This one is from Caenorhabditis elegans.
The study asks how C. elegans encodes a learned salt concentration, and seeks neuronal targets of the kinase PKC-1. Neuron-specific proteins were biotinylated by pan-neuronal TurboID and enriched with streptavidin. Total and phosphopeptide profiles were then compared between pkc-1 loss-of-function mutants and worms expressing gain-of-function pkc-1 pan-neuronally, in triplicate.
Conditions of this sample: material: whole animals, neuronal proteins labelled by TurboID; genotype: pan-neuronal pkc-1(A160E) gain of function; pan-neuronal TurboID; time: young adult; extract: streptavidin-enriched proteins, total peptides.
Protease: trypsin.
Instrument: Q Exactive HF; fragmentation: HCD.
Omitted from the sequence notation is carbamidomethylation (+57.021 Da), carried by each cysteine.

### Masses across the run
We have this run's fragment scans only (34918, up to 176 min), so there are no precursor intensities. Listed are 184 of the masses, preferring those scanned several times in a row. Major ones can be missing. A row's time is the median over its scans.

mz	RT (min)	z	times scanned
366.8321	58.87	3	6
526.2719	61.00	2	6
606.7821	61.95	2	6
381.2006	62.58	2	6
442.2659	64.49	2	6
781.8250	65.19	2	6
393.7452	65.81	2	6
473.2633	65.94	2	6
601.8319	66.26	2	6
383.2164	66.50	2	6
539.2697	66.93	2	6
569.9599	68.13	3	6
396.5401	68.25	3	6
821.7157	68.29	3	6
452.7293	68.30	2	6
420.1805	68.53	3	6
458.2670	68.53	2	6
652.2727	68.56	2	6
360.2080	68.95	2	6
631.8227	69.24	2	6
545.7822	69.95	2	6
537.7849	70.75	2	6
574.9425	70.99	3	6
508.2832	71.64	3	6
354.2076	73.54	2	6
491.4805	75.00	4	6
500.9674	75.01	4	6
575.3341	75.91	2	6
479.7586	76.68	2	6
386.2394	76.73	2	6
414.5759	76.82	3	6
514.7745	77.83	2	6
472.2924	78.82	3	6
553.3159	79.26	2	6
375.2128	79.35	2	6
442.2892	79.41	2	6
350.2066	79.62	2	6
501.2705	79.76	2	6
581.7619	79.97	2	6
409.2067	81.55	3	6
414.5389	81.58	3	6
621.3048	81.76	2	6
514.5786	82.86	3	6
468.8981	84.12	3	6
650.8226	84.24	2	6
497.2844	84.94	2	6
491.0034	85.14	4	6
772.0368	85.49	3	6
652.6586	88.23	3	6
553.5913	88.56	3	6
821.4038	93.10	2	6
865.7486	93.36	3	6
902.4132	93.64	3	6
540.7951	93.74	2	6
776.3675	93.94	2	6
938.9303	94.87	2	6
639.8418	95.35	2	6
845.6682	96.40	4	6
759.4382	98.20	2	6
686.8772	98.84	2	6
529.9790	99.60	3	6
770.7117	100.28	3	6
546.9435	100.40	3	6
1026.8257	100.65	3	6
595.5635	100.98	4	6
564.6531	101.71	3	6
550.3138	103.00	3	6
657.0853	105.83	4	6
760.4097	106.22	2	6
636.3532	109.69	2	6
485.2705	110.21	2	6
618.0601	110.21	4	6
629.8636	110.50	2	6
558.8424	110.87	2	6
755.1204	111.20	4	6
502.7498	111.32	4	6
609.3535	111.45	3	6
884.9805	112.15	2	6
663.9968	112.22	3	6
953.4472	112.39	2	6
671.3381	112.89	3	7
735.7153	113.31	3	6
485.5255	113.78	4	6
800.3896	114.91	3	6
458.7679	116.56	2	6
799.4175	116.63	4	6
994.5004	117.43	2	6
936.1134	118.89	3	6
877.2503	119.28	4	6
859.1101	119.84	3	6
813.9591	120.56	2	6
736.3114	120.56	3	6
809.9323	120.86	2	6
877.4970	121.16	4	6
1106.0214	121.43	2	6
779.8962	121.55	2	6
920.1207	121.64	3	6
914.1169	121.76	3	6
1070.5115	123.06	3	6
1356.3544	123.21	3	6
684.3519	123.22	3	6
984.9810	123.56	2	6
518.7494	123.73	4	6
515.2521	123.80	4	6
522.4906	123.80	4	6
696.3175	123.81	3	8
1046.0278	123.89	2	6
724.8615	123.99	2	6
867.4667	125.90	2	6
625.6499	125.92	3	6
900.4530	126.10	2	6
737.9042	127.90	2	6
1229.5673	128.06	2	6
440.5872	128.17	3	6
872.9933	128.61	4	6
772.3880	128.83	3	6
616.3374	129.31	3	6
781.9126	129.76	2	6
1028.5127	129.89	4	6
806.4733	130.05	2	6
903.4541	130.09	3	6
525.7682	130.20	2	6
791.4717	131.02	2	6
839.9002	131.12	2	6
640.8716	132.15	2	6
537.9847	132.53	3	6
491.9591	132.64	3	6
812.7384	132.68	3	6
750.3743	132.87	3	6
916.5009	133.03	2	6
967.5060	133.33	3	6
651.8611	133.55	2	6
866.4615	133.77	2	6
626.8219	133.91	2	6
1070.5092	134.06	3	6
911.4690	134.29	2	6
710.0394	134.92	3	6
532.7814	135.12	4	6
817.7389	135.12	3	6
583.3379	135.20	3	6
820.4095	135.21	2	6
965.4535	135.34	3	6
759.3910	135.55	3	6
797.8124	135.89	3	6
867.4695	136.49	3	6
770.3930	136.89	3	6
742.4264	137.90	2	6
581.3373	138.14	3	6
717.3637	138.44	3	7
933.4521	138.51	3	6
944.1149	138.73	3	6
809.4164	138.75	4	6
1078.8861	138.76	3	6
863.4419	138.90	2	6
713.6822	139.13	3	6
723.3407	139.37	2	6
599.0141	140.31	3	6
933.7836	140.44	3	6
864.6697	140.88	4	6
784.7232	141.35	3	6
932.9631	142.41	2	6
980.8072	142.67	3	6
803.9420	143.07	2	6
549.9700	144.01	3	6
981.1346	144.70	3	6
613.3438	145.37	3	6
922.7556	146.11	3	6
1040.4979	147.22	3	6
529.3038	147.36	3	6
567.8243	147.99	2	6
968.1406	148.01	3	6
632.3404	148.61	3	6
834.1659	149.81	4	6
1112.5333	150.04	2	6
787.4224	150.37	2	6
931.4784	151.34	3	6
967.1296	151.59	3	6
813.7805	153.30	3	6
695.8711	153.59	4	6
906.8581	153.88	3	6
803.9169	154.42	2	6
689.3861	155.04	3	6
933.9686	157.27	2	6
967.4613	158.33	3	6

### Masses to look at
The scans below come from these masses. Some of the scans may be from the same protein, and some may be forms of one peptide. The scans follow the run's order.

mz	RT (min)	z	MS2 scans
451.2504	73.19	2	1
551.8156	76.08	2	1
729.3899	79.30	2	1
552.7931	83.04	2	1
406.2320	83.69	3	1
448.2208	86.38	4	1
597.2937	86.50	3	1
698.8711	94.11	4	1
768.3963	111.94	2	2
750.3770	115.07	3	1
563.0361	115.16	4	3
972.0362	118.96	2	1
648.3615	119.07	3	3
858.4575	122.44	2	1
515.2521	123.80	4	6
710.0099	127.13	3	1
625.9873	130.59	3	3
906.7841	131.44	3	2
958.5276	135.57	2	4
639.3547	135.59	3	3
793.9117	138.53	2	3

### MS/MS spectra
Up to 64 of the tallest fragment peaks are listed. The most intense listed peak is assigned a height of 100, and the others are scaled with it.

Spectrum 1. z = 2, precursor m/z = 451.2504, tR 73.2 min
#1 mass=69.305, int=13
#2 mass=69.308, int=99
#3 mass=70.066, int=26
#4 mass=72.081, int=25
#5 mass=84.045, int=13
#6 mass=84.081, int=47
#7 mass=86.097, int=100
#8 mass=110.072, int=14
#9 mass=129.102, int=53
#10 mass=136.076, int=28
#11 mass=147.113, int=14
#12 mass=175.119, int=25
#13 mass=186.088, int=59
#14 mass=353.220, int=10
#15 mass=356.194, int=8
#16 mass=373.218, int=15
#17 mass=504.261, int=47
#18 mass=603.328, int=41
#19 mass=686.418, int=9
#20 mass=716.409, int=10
Marked peaks: y1 +R = 175.119, y3 +PT = 373.218, y4 +M = 504.261, y5 +V = 603.328, y6 +L = 716.409, b2 +AN = 186.088, y3-NH3 = 356.194, immonium P = 70.066, immonium V = 72.081, immonium L/I = 86.097
Rank 1: ANLVMPTR (prob. 99%)
Source protein: AIP3 domain-containing protein (C14F11.4, B3WFT8)

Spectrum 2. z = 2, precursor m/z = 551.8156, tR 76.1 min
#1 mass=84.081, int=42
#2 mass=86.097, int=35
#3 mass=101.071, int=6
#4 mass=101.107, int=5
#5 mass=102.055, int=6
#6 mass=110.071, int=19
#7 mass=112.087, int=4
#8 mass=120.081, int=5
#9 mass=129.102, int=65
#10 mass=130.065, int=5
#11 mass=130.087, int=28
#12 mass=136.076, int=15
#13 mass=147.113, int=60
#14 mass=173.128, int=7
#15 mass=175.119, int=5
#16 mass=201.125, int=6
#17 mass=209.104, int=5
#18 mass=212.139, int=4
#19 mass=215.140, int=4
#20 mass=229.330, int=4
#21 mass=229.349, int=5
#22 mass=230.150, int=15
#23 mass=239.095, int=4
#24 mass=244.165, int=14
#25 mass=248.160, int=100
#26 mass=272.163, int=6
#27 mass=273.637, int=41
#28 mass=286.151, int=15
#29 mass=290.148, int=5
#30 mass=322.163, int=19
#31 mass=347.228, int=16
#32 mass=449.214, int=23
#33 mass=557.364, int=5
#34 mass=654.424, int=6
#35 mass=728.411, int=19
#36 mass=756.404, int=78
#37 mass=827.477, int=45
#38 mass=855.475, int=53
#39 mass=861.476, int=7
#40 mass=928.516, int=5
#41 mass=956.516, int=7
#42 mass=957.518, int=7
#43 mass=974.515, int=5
Marked peaks: y1 +K = 147.113, y2 +T = 248.160, y3 +V = 347.228, y5 +PL = 557.364, y6 +P = 654.424, b2 +(+42.01)-SR = 286.151, b3 +Y = 449.214, b4++ +P = 273.637, b5++ +P = 322.163, b6 +L = 756.404, b7 +V = 855.475, b8 +T = 956.516, y1-H2O = 129.102, y1-NH3 = 130.087, y2-H2O = 230.150, a1 = 102.055, a6 = 728.411, a7 = 827.477, int(VT-CO) = 173.128, int(VT) = 201.125, immonium K-NH3 = 84.081, immonium L/I = 86.097, immonium K = 101.107, immonium R-NH3 = 112.087, immonium Y = 136.076, b8 isotope = 957.518
Rank 1: (+42.01)-SRYPPLVTK (prob. 99%)
Source protein: AIP3 domain-containing protein (C14F11.4, B3WFT8)

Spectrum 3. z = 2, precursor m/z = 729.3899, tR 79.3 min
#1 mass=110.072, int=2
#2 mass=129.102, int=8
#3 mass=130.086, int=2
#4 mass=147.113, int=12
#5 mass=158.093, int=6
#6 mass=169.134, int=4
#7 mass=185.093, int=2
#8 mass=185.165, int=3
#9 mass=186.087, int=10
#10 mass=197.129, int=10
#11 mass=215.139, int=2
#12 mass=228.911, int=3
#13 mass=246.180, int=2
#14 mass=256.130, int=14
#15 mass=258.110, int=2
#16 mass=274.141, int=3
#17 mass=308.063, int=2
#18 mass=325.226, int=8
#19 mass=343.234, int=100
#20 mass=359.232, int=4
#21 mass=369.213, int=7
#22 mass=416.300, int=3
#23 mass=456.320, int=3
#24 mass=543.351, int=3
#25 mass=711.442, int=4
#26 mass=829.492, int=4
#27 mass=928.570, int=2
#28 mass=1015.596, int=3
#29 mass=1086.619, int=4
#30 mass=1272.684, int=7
Marked peaks: y3 +KLR = 416.300, y7 = 829.492, y8 +V = 928.570, y9 +S = 1015.596, y10 +A = 1086.619, y12 +GE = 1272.684, b2 +NA = 186.087, a2 = 158.093
Rank 1: NAGEASVANIDKLR (prob. 90%)
Source protein: Succinate dehydrogenase [ubiquinone] flavoprotein subunit, mitochondrial (sdha-1, Q09508)

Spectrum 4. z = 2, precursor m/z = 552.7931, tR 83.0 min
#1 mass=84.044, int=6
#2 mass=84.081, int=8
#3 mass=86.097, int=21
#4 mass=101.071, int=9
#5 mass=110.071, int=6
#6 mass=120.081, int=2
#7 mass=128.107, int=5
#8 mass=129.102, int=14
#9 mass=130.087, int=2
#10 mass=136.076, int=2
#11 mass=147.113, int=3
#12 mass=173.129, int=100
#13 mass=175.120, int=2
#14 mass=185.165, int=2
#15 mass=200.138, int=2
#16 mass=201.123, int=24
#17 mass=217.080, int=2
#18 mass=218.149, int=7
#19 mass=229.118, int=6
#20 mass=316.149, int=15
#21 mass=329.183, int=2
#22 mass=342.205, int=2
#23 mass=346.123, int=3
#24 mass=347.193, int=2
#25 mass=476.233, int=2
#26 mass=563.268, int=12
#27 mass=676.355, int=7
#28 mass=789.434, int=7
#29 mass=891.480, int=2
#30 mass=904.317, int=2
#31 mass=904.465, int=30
Marked peaks: y1 +K = 147.113, y2 +A = 218.149, y3 +E = 347.193, y4 +E = 476.233, y5 +S = 563.268, y6 +L = 676.355, y7 +L = 789.434, y8 +D = 904.465, b2 +TV = 201.123, b3 +D = 316.149, y1-H2O = 129.102, y1-NH3 = 130.087, y2-H2O = 200.138, y3-H2O = 329.183, a2 = 173.129, int(SE) = 217.080, int(DL) = 229.118, int(DLL) = 342.205, int(SEE) = 346.123, immonium E-H2O = 84.044, immonium K-NH3 = 84.081, immonium L/I = 86.097
Rank 1: TVDLLSEEAK (prob. 99%)
Source protein: Probable maleylacetoacetate isomerase (gst-42, Q18938)

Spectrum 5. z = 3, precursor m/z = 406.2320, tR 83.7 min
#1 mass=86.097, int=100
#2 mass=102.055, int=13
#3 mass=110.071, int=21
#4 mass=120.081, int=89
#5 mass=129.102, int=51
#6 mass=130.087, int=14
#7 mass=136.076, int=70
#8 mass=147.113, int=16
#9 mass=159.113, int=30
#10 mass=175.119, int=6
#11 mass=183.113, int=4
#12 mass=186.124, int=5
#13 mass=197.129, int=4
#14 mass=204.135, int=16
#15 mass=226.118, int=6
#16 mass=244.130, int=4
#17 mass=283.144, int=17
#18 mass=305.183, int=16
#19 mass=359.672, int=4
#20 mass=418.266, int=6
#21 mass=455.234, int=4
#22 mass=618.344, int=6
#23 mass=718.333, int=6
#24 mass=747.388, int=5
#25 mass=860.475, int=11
Marked peaks: y1 +K = 147.113, y2 +G = 204.135, y3 +T = 305.183, y4 +L = 418.266, y6 +AE = 618.344, y7 +E = 747.388, y8 +L = 860.475, y1-H2O = 129.102, y1-NH3 = 130.087, y2-H2O = 186.124, immonium L/I = 86.097, immonium E = 102.055
Rank 1: LDKLEAELTGK (prob. 99%)
Source protein: AIP3 domain-containing protein (C14F11.4, B3WFT8)

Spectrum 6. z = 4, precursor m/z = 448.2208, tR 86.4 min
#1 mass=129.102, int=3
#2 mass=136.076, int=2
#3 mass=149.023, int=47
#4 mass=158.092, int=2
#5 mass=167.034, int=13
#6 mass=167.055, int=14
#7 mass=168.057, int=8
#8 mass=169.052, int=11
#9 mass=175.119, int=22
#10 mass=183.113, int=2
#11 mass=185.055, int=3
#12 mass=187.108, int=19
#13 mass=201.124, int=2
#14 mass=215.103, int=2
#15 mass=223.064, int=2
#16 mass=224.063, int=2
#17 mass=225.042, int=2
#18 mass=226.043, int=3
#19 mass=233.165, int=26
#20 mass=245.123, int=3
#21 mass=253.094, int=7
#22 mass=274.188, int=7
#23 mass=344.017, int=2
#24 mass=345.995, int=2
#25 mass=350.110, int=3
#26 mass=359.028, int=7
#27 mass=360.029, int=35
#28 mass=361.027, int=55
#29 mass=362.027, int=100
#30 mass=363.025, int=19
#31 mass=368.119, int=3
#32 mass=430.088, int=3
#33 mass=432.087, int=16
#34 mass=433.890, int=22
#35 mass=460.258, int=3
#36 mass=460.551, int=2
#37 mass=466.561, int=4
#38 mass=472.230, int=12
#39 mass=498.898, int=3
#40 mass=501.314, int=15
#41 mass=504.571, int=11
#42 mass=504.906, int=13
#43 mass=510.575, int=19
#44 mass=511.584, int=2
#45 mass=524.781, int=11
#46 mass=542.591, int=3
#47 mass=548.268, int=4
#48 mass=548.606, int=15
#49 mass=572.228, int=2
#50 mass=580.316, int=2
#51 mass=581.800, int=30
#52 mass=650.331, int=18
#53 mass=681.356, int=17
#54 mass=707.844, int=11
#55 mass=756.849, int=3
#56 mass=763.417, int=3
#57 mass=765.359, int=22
Marked peaks: y1 +R = 175.119, y2 +V = 274.188, y4 +NI = 501.314, y6 +FD = 763.417, y7++ +R = 460.258, y8++ +E = 524.781, y9++ +N = 581.800, y10++ +H = 650.331, y10+++ = 433.890, y11++ +D = 707.844, y11+++ = 472.230, y12++ +D = 765.359, y12+++ = 510.575, y13+++ +I = 548.268, y1-NH3 = 158.092, y12-NH3++ = 756.849, a2 = 233.165, int(DDH) = 368.119
Rank 1: FIDDHNERFDNIVR (prob. 99%)
Source protein: AIP3 domain-containing protein (C14F11.4, B3WFT8)

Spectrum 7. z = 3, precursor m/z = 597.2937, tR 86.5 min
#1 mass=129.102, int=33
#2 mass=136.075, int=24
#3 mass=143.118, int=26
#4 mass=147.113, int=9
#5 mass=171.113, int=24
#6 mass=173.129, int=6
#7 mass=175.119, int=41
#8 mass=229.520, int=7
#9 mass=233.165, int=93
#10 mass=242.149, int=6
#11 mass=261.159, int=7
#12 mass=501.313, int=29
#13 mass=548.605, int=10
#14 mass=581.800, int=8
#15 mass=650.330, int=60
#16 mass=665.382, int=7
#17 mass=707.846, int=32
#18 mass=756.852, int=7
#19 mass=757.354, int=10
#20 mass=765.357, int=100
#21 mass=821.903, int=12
The same neutral mass as scan 6, at another charge and at about the same time. Recurring here: that scan's y1, y4, y9++, y10++, y11++ and y12++.
Marked peaks: y1 +R = 175.119, y4 +NIV = 501.313, y9++ = 581.800, y10++ +H = 650.330, y11++ +D = 707.846, y12++ +D = 765.357, y13++ +I = 821.903, b2 +FI = 261.159, a2 = 233.165
Rank 1: FIDDHNERFDNIVR (prob. 99%)
Source protein: AIP3 domain-containing protein (C14F11.4, B3WFT8)

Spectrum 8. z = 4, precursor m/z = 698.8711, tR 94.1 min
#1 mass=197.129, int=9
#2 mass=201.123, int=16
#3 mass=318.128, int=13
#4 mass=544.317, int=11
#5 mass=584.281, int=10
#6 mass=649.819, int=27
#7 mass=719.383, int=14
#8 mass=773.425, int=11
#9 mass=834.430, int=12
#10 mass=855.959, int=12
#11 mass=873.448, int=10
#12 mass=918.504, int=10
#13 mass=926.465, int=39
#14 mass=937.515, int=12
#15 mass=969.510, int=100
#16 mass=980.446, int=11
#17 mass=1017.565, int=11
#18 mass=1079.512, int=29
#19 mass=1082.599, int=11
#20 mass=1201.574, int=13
Marked peaks: y4 = 544.317, y8 = 969.510, y9 +L = 1082.599, y14++ = 855.959, y15++ +Y = 937.515, b23+++ = 873.448
Rank 1: GVGPDKDHIYLQLHHLPAEQLQQR (prob. 90%)
Source protein: Succinate dehydrogenase [ubiquinone] flavoprotein subunit, mitochondrial (sdha-1, Q09508)

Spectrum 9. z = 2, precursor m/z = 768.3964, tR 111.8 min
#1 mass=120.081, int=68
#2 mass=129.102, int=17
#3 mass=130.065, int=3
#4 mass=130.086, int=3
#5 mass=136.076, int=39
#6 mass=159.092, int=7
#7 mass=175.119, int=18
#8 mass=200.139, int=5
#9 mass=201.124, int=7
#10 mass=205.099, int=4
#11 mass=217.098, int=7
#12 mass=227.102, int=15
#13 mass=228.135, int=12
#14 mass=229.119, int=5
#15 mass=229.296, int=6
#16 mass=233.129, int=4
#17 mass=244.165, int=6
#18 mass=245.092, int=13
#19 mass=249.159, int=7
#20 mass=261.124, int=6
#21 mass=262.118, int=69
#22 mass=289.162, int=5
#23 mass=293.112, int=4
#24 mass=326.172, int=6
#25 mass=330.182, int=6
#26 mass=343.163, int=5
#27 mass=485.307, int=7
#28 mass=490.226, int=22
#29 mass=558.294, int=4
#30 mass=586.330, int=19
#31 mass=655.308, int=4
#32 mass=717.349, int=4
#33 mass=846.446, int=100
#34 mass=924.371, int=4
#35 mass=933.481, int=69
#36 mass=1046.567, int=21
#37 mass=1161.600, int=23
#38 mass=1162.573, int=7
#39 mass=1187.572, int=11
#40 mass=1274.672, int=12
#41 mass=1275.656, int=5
Marked peaks: y1 +R = 175.119, y2 +N = 289.162, y5 +PTV = 586.330, y7 +PY = 846.446, y8 +S = 933.481, y9 +L = 1046.567, y10 +D = 1161.600, y11 +L = 1274.672, b2 +FN = 262.118, b4 +LD = 490.226, b2-NH3 = 245.092, int(NL-CO) = 200.139, int(LS) = 201.124, int(NL) = 228.135, int(LD) = 229.119, int(PY-CO) = 233.129, int(PY) = 261.124, int(NLD) = 343.163, int(PYPTV) = 558.294, immonium F = 120.081, immonium Y = 136.076
Rank 1: FNLDLSPYPTVNR (prob. 99%)
Source protein: Probable maleylacetoacetate isomerase (gst-42, Q18938)

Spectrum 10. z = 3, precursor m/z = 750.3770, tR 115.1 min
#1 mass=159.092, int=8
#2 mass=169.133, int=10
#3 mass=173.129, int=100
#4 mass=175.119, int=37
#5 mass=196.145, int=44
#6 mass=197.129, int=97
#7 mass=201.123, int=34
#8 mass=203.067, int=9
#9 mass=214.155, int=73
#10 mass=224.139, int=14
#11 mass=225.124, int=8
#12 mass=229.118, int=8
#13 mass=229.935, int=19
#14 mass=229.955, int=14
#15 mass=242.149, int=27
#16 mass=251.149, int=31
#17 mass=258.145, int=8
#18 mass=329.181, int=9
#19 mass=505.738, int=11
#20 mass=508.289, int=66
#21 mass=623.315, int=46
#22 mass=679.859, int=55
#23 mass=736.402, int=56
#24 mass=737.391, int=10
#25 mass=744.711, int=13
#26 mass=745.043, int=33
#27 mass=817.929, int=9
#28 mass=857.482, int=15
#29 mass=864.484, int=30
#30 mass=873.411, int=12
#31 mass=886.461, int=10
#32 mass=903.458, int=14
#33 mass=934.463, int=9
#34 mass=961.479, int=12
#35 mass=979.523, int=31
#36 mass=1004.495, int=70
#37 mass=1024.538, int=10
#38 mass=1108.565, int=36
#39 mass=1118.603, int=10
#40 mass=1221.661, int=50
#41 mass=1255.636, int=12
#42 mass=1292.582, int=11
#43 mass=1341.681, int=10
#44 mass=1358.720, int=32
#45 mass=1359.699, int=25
Marked peaks: y1 +R = 175.119, y4 +GYL = 508.289, y5 +D = 623.315, y6 +L = 736.402, y7 +K = 864.484, y8 +D = 979.523, y9 +E = 1108.565, y10 +L = 1221.661, y11 +H = 1358.720, y11++ = 679.859, y13++ +YI = 817.929, y15++ +GN = 903.458, y17++ +SD = 1004.495, b2 +QL = 242.149, b3 +S = 329.181, y11-NH3 = 1341.681, b2-H2O = 224.139, b2-NH3 = 225.124, b8-H2O = 873.411, b9-H2O++ = 505.738, a2 = 214.155, p-NH3+++ = 744.711, int(LS-CO) = 173.129, int(LS) = 201.123, int(SD) = 203.067, int(LD) = 229.118, int(IH) = 251.149, p-NH3+++ isotope = 745.043
Rank 1: QLSDGNYIHLEDKLDGYLR (prob. 99%)
Source protein: AIP3 domain-containing protein (C14F11.4, B3WFT8)

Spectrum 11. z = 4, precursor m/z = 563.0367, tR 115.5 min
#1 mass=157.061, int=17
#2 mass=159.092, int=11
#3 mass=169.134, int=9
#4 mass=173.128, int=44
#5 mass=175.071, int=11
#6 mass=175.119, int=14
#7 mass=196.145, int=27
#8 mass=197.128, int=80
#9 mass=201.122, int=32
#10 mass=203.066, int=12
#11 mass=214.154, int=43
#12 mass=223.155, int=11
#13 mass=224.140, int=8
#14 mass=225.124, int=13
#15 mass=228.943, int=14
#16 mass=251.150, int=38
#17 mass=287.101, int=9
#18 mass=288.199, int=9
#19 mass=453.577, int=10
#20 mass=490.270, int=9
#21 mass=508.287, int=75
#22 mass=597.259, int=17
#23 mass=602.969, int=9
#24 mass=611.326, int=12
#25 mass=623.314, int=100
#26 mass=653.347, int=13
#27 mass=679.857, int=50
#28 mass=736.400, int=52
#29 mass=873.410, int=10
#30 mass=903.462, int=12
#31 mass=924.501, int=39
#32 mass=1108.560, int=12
Same neutral mass as scan 10, in a different charge state and at about the same time. The peaks in common include scan 10's y1, y4, y5, y6, y9, y11++ and y15++.
Marked peaks: y1 +R = 175.119, y2 +L = 288.199, y4 +GY = 508.287, y5 +D = 623.314, y6 +L = 736.400, y9 +EDK = 1108.560, y10++ +L = 611.326, y11++ +H = 679.857, y11+++ = 453.577, y15++ = 903.462, b2-H2O = 224.140, b2-NH3 = 225.124, b6-H2O = 597.259, b8-H2O = 873.410, a2 = 214.154, int(LS-CO) = 173.128, int(SD-CO) = 175.071, int(LS) = 201.122, int(SD) = 203.066, int(IH-CO) = 223.155, int(IH) = 251.150, int(DGN) = 287.101
Rank 1: QLSDGNYIHLEDKLDGYLR (prob. 99%)
Source protein: AIP3 domain-containing protein (C14F11.4, B3WFT8)

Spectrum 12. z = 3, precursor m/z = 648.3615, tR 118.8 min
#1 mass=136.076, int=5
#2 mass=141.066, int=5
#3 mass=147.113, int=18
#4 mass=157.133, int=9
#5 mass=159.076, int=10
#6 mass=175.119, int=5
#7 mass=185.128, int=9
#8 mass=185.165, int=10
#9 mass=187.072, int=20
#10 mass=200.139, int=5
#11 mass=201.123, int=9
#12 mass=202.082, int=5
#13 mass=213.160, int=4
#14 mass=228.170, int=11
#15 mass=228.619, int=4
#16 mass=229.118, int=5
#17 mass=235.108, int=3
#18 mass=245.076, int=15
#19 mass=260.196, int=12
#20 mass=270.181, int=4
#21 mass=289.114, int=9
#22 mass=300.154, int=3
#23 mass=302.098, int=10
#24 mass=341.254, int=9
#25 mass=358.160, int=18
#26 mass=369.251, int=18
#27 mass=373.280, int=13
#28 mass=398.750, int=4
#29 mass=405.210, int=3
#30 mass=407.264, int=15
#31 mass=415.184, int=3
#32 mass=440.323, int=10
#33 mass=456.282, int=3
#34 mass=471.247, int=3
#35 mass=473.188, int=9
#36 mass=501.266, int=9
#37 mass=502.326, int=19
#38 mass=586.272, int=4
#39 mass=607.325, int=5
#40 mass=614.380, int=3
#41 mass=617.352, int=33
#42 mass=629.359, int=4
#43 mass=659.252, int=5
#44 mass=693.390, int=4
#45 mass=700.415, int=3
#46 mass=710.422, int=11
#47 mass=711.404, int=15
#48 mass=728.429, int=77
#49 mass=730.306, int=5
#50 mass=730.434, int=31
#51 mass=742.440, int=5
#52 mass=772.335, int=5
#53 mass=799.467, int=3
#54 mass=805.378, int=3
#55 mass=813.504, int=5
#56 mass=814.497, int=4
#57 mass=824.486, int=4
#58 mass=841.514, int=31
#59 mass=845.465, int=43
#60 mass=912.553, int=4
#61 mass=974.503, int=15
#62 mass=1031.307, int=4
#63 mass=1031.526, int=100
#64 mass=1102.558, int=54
Marked peaks: y1 +K = 147.113, y2 +L = 260.196, y3 +L = 373.280, y4 +E = 502.326, y5 +D = 617.352, y6 +I = 730.434, y7 +D = 845.465, y8 +E = 974.503, y9 +G = 1031.526, y10 +A = 1102.558, b2 +VK = 228.170, b3 +L = 341.254, b4 +V = 440.323, b6 +SS = 614.380, b7 +N = 728.429, b8 +I = 841.514, b9 +A = 912.553, b12++ +GED = 607.325, b7-H2O = 710.422, b7-NH3 = 711.404, b8-NH3 = 824.486, int(IA-CO) = 157.133, int(GE-CO) = 159.076, int(IA) = 185.128, int(LV-CO) = 185.165, int(GE) = 187.072, int(DI-CO) = 201.123, int(SN) = 202.082, int(LV) = 213.160, int(DI) = 229.118, int(ED) = 245.076, int(SSN) = 289.114, int(GED) = 302.098, int(EDI) = 358.160, int(GEDI) = 415.184, int(IDEL) = 471.247, int(EDID) = 473.188
Rank 1: VKLVSSNIAGEDIDELLK (prob. 99%)
Source protein: AIP3 domain-containing protein (C14F11.4, B3WFT8)

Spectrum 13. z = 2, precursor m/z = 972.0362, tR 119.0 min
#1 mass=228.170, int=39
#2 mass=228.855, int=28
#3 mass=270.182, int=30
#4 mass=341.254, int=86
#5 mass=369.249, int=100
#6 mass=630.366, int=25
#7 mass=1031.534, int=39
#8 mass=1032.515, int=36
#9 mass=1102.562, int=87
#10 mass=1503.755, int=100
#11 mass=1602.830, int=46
The same neutral mass as scan 12, in a different charge state and at about the same time. Shared peaks include that scan's b2, b3, y9 and y10.
Marked peaks: y9 = 1031.534, y10 +A = 1102.562, y14 = 1503.755, y15 +V = 1602.830, b2 +VK = 228.170, b3 +L = 341.254
Rank 1: VKLVSSNIAGEDIDELLK (prob. 90%)
Source protein: AIP3 domain-containing protein (C14F11.4, B3WFT8)

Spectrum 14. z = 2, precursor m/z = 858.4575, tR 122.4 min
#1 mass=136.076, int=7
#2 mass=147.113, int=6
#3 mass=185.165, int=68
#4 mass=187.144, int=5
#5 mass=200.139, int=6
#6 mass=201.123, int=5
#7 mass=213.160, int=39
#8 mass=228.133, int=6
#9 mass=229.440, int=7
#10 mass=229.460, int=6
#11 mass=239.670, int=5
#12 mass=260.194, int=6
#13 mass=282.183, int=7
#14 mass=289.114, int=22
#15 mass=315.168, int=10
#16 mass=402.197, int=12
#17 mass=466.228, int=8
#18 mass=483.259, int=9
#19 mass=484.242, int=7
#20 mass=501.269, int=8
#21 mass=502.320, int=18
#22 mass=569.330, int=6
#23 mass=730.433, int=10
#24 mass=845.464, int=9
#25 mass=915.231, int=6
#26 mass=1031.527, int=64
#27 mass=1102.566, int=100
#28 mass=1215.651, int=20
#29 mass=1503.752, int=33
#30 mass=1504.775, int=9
Against scan 13, this peptide measures about 227.16 Da lighter. Recurring here: that scan's y9, y10 and y14.
Marked peaks: y1 +K = 147.113, y2 +L = 260.194, y4 +EL = 502.320, y6 +ID = 730.433, y7 +D = 845.464, y9 +GE = 1031.527, y10 +A = 1102.566, y11 +I = 1215.651, y14 +SSN = 1503.752, b2 +LV = 213.160, b5 +SSN = 501.269, b3-H2O = 282.183, b5-H2O = 483.259, b5-NH3 = 484.242, a2 = 185.165, int(NI-CO) = 200.139, int(NI) = 228.133, int(SSN) = 289.114, int(SNI) = 315.168, int(SSNI) = 402.197
Rank 1: LVSSNIAGEDIDELLK (prob. 99%)
Source protein: AIP3 domain-containing protein (C14F11.4, B3WFT8)

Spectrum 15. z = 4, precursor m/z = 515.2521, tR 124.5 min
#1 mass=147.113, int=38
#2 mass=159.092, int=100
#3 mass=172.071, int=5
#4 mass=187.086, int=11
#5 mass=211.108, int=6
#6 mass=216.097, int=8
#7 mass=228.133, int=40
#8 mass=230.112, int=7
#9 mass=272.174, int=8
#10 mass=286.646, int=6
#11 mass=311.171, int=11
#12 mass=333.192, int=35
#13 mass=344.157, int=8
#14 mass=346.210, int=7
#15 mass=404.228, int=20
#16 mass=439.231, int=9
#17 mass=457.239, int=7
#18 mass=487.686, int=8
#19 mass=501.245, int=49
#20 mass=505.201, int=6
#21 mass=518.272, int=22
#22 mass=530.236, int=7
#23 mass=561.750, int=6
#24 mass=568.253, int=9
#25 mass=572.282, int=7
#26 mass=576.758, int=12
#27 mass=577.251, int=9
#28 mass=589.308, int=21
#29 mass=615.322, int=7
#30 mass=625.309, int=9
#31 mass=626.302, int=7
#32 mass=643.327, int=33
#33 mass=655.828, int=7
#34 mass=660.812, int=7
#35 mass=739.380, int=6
Marked peaks: nothing assigned
Rank 1: unidentified

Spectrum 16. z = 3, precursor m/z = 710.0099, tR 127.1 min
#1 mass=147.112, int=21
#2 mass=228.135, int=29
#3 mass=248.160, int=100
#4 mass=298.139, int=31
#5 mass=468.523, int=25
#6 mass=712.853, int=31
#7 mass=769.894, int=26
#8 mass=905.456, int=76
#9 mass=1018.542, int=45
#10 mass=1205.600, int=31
Marked peaks: y1 +K = 147.112, y2 +T = 248.160, y8 = 905.456, y9 +L = 1018.542, y12++ +NYE = 712.853, int(IN) = 228.135
Rank 1: SGMDTVINYELGEVEKDTK (prob. 90%)
Source protein: Glycosyl hydrolase family 13 catalytic domain-containing protein (atgp-2, O45298)

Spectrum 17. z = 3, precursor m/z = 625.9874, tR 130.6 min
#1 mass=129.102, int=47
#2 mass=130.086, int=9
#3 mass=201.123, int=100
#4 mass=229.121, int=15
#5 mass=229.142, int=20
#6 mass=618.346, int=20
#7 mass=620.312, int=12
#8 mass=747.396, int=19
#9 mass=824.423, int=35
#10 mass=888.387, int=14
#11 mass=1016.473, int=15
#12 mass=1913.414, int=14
Marked peaks: y6 = 618.346, y7 +E = 747.396, y14++ = 824.423, b2 +DI = 229.121, b7 = 888.387, b8 +K = 1016.473, y1-H2O = 129.102, y1-NH3 = 130.086, a2 = 201.123, p-NH3+++ = 620.312
Rank 1: DICDRLDKLEAELTGK (prob. 90%)
Source protein: AIP3 domain-containing protein (C14F11.4, B3WFT8)

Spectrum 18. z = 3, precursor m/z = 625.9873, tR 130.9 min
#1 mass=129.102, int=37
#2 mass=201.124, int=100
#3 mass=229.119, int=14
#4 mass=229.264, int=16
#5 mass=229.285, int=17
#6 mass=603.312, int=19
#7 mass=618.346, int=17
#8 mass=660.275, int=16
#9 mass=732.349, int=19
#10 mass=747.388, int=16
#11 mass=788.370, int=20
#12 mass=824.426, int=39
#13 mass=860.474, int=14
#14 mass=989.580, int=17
The same precursor as scan 17 and at about the same time. The peaks in common include scan 17's b2, y6, y7 and y14++.
Marked peaks: y6 = 618.346, y7 +E = 747.388, y8 +L = 860.474, y14++ = 824.426, b2 +DI = 229.119, b5 +CDR = 660.275, y1-H2O = 129.102, a2 = 201.124
Rank 1: DICDRLDKLEAELTGK (prob. 90%)
Source protein: AIP3 domain-containing protein (C14F11.4, B3WFT8)

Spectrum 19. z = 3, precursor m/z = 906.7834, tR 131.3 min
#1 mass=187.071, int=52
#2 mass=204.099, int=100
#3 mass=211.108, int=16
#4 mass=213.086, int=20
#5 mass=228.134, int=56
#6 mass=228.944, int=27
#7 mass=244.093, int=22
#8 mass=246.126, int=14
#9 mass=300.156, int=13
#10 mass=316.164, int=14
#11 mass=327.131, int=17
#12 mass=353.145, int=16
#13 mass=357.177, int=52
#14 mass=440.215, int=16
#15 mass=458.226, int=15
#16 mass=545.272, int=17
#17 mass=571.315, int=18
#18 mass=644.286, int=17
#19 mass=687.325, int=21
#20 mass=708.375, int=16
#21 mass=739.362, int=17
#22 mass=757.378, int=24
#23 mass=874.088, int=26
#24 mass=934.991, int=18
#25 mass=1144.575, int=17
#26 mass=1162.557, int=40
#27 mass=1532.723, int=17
Marked peaks: y2 +NA = 204.099, y7 = 687.325, b2 +IN = 228.134, b3 +E = 357.177, b4 +T = 458.226, b5 +L = 571.315, b7 +AD = 757.378, y2-NH3 = 187.071, y3-NH3 = 300.156, b2-NH3 = 211.108, b4-H2O = 440.215, b7-H2O = 739.362, int(PD) = 213.086, int(NE) = 244.093, int(PAF) = 316.164, int(PDN) = 327.131
Rank 1: INETLADIPAFIAAHPDNQPDTGLNA (prob. 90%)
Source protein: Probable maleylacetoacetate isomerase (gst-42, Q18938)

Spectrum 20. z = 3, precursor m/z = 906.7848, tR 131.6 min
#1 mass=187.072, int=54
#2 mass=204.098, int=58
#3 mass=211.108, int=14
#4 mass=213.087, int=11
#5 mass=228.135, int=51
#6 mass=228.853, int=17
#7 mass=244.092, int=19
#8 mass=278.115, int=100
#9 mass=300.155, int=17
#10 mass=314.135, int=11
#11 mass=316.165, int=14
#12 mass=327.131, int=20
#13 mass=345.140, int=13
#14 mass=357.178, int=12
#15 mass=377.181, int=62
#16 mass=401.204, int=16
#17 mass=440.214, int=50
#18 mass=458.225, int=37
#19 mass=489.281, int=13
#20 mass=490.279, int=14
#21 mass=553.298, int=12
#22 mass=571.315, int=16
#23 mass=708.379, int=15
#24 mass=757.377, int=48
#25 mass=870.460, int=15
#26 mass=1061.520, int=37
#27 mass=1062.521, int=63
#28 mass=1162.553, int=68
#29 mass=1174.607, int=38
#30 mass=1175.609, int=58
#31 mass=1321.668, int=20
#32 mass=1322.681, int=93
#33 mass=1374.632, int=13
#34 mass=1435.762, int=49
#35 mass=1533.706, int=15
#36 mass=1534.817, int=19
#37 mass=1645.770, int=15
The same precursor as scan 19 and at about the same time. Recurring here: that scan's b2, b3, b4, b5, b7 and y2.
Marked peaks: y2 +NA = 204.098, b2 +IN = 228.135, b3 +E = 357.178, b4 +T = 458.225, b5 +L = 571.315, b7 +AD = 757.377, b8 +I = 870.460, y2-NH3 = 187.072, y3-NH3 = 300.155, b2-NH3 = 211.108, b4-H2O = 440.214, b5-H2O = 553.298, int(PDT) = 314.135, int(PAF) = 316.165, int(PDN) = 327.131, int(NET) = 345.140, int(TLAD) = 401.204
Rank 1: INETLADIPAFIAAHPDNQPDTGLNA (prob. 90%)
Source protein: Probable maleylacetoacetate isomerase (gst-42, Q18938)
Looks chimeric with: YNVLFITDEVQSGLGR/2 at m/z 905.97, with b2 = 278.115, b3 = 377.181, y5 = 489.281, y10 = 1061.520, y11 = 1174.607

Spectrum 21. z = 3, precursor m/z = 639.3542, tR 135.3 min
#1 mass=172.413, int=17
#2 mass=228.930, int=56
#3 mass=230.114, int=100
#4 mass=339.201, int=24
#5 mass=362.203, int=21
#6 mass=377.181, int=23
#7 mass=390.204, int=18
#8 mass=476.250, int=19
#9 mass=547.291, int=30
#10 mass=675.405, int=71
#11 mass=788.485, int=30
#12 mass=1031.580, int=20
Marked peaks: y3 +TNK = 362.203, y6 +SLL = 675.405, y7 +I = 788.485, y9 +NE = 1031.580, b2 +TQ = 230.114, b3 +F = 377.181, b4 +V = 476.250, b5 +A = 547.291, int(PLQ) = 339.201
Rank 1: TQFVAPLQNEISLLTNK (prob. 99%)
Source protein: AIP3 domain-containing protein (C14F11.4, B3WFT8)

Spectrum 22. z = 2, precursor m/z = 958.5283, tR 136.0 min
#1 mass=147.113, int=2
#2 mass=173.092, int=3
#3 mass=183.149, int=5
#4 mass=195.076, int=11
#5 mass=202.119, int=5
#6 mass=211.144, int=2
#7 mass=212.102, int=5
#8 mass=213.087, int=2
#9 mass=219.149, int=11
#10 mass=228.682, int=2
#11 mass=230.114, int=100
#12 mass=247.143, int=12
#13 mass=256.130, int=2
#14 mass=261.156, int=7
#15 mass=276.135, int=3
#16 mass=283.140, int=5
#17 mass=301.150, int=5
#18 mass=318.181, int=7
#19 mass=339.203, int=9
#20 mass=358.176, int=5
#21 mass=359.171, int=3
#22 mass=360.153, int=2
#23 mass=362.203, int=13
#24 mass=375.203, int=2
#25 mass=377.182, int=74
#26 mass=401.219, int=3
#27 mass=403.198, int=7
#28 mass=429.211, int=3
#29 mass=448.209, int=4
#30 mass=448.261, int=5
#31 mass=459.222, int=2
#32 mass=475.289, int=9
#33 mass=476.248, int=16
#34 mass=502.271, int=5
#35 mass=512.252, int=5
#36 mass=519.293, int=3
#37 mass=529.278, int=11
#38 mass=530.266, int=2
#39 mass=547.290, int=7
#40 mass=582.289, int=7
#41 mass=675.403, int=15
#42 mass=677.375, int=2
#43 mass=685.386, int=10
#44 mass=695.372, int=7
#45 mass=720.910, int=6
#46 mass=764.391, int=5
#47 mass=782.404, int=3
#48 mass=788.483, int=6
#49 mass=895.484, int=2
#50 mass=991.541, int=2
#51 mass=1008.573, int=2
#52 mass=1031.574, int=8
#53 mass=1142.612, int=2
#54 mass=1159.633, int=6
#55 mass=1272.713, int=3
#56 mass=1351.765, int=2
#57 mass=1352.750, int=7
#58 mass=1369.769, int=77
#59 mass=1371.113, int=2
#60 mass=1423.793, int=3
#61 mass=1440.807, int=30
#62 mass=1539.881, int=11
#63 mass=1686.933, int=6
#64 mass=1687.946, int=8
Same neutral mass as scan 21, in a different charge state. The peaks in common include that scan's b2, b3, b4, b5, y3, y6, y7 and y9.
Marked peaks: y1 +K = 147.113, y2 +N = 261.156, y3 +T = 362.203, y4 +L = 475.289, y6 +SL = 675.403, y7 +I = 788.483, y9 +NE = 1031.574, y10 +Q = 1159.633, y11 +L = 1272.713, y12 +P = 1369.769, y12++ = 685.386, y13 +A = 1440.807, y13++ = 720.910, y14 +V = 1539.881, y15 +F = 1686.933, b2 +TQ = 230.114, b3 +F = 377.182, b4 +V = 476.248, b5 +A = 547.290, y10-NH3 = 1142.612, y12-H2O = 1351.765, y12-NH3 = 1352.750, y13-NH3 = 1423.793, b2-H2O = 212.102, b2-NH3 = 213.087, b3-H2O = 359.171, b3-NH3 = 360.153, b4-NH3 = 459.222, b5-H2O = 529.278, b5-NH3 = 530.266, a2 = 202.119, a5 = 519.293, int(PL-CO) = 183.149, int(PL) = 211.144, int(FV-CO) = 219.149, int(FV) = 247.143, int(QF) = 276.135, int(FVA) = 318.181, int(PLQ) = 339.203, int(QFV) = 375.203, int(PLQNE) = 582.289, int(PLQNEI) = 695.372, y15 isotope = 1687.946
Rank 1: TQFVAPLQNEISLLTNK (prob. 99%)
Source protein: AIP3 domain-containing protein (C14F11.4, B3WFT8)

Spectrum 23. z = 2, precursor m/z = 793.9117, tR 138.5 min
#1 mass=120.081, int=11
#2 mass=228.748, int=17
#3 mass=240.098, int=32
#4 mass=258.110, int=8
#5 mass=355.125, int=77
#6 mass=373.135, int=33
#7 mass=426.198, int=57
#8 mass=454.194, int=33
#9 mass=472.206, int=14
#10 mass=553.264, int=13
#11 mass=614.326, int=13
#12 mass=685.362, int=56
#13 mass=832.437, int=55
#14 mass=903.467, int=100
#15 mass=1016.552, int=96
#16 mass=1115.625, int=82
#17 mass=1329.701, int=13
Marked peaks: nothing assigned
Rank 1: unidentified

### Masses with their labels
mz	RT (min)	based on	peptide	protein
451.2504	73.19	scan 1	ANLVMPTR	C14F11.4
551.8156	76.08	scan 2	(+42.01)-SRYPPLVTK	C14F11.4
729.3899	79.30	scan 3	NAGEASVANIDKLR	sdha-1
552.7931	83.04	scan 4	TVDLLSEEAK	gst-42
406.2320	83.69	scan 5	LDKLEAELTGK	C14F11.4
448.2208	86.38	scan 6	FIDDHNERFDNIVR	C14F11.4
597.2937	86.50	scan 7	FIDDHNERFDNIVR	C14F11.4
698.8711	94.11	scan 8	GVGPDKDHIYLQLHHLPAEQLQQR	sdha-1
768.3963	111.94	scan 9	FNLDLSPYPTVNR	gst-42
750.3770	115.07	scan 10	QLSDGNYIHLEDKLDGYLR	C14F11.4
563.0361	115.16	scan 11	QLSDGNYIHLEDKLDGYLR	C14F11.4
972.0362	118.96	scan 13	VKLVSSNIAGEDIDELLK	C14F11.4
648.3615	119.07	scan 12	VKLVSSNIAGEDIDELLK	C14F11.4
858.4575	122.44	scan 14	LVSSNIAGEDIDELLK	C14F11.4
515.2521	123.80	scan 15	no label	-
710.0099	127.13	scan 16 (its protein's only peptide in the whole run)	SGMDTVINYELGEVEKDTK	atgp-2 (rests on one peptide)
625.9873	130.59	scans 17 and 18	DICDRLDKLEAELTGK	C14F11.4
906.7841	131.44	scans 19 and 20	INETLADIPAFIAAHPDNQPDTGLNA	gst-42
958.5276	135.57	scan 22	TQFVAPLQNEISLLTNK	C14F11.4
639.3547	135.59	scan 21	TQFVAPLQNEISLLTNK	C14F11.4
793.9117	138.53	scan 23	no label	-

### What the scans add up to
- Scans 1, 2, 5, 6, 7, 10, 11, 12, 13, 14, 17, 18, 21 and 22: 9 peptides of AIP3 domain-containing protein (C14F11.4, B3WFT8). These scans cover residues 2-10, 18-31, 107-139, 152-169, 187-205 and 257-264 of its 384 residues.
- Scans 3 and 8: 2 peptides of Succinate dehydrogenase [ubiquinone] flavoprotein subunit, mitochondrial (sdha-1, Q09508). These scans cover residues 337-360 and 469-482 of its 646 residues.
- Scans 4, 9, 19 and 20: 3 peptides of Probable maleylacetoacetate isomerase (gst-42, Q18938). These scans cover residues 35-44 and 176-214 of its 214 residues.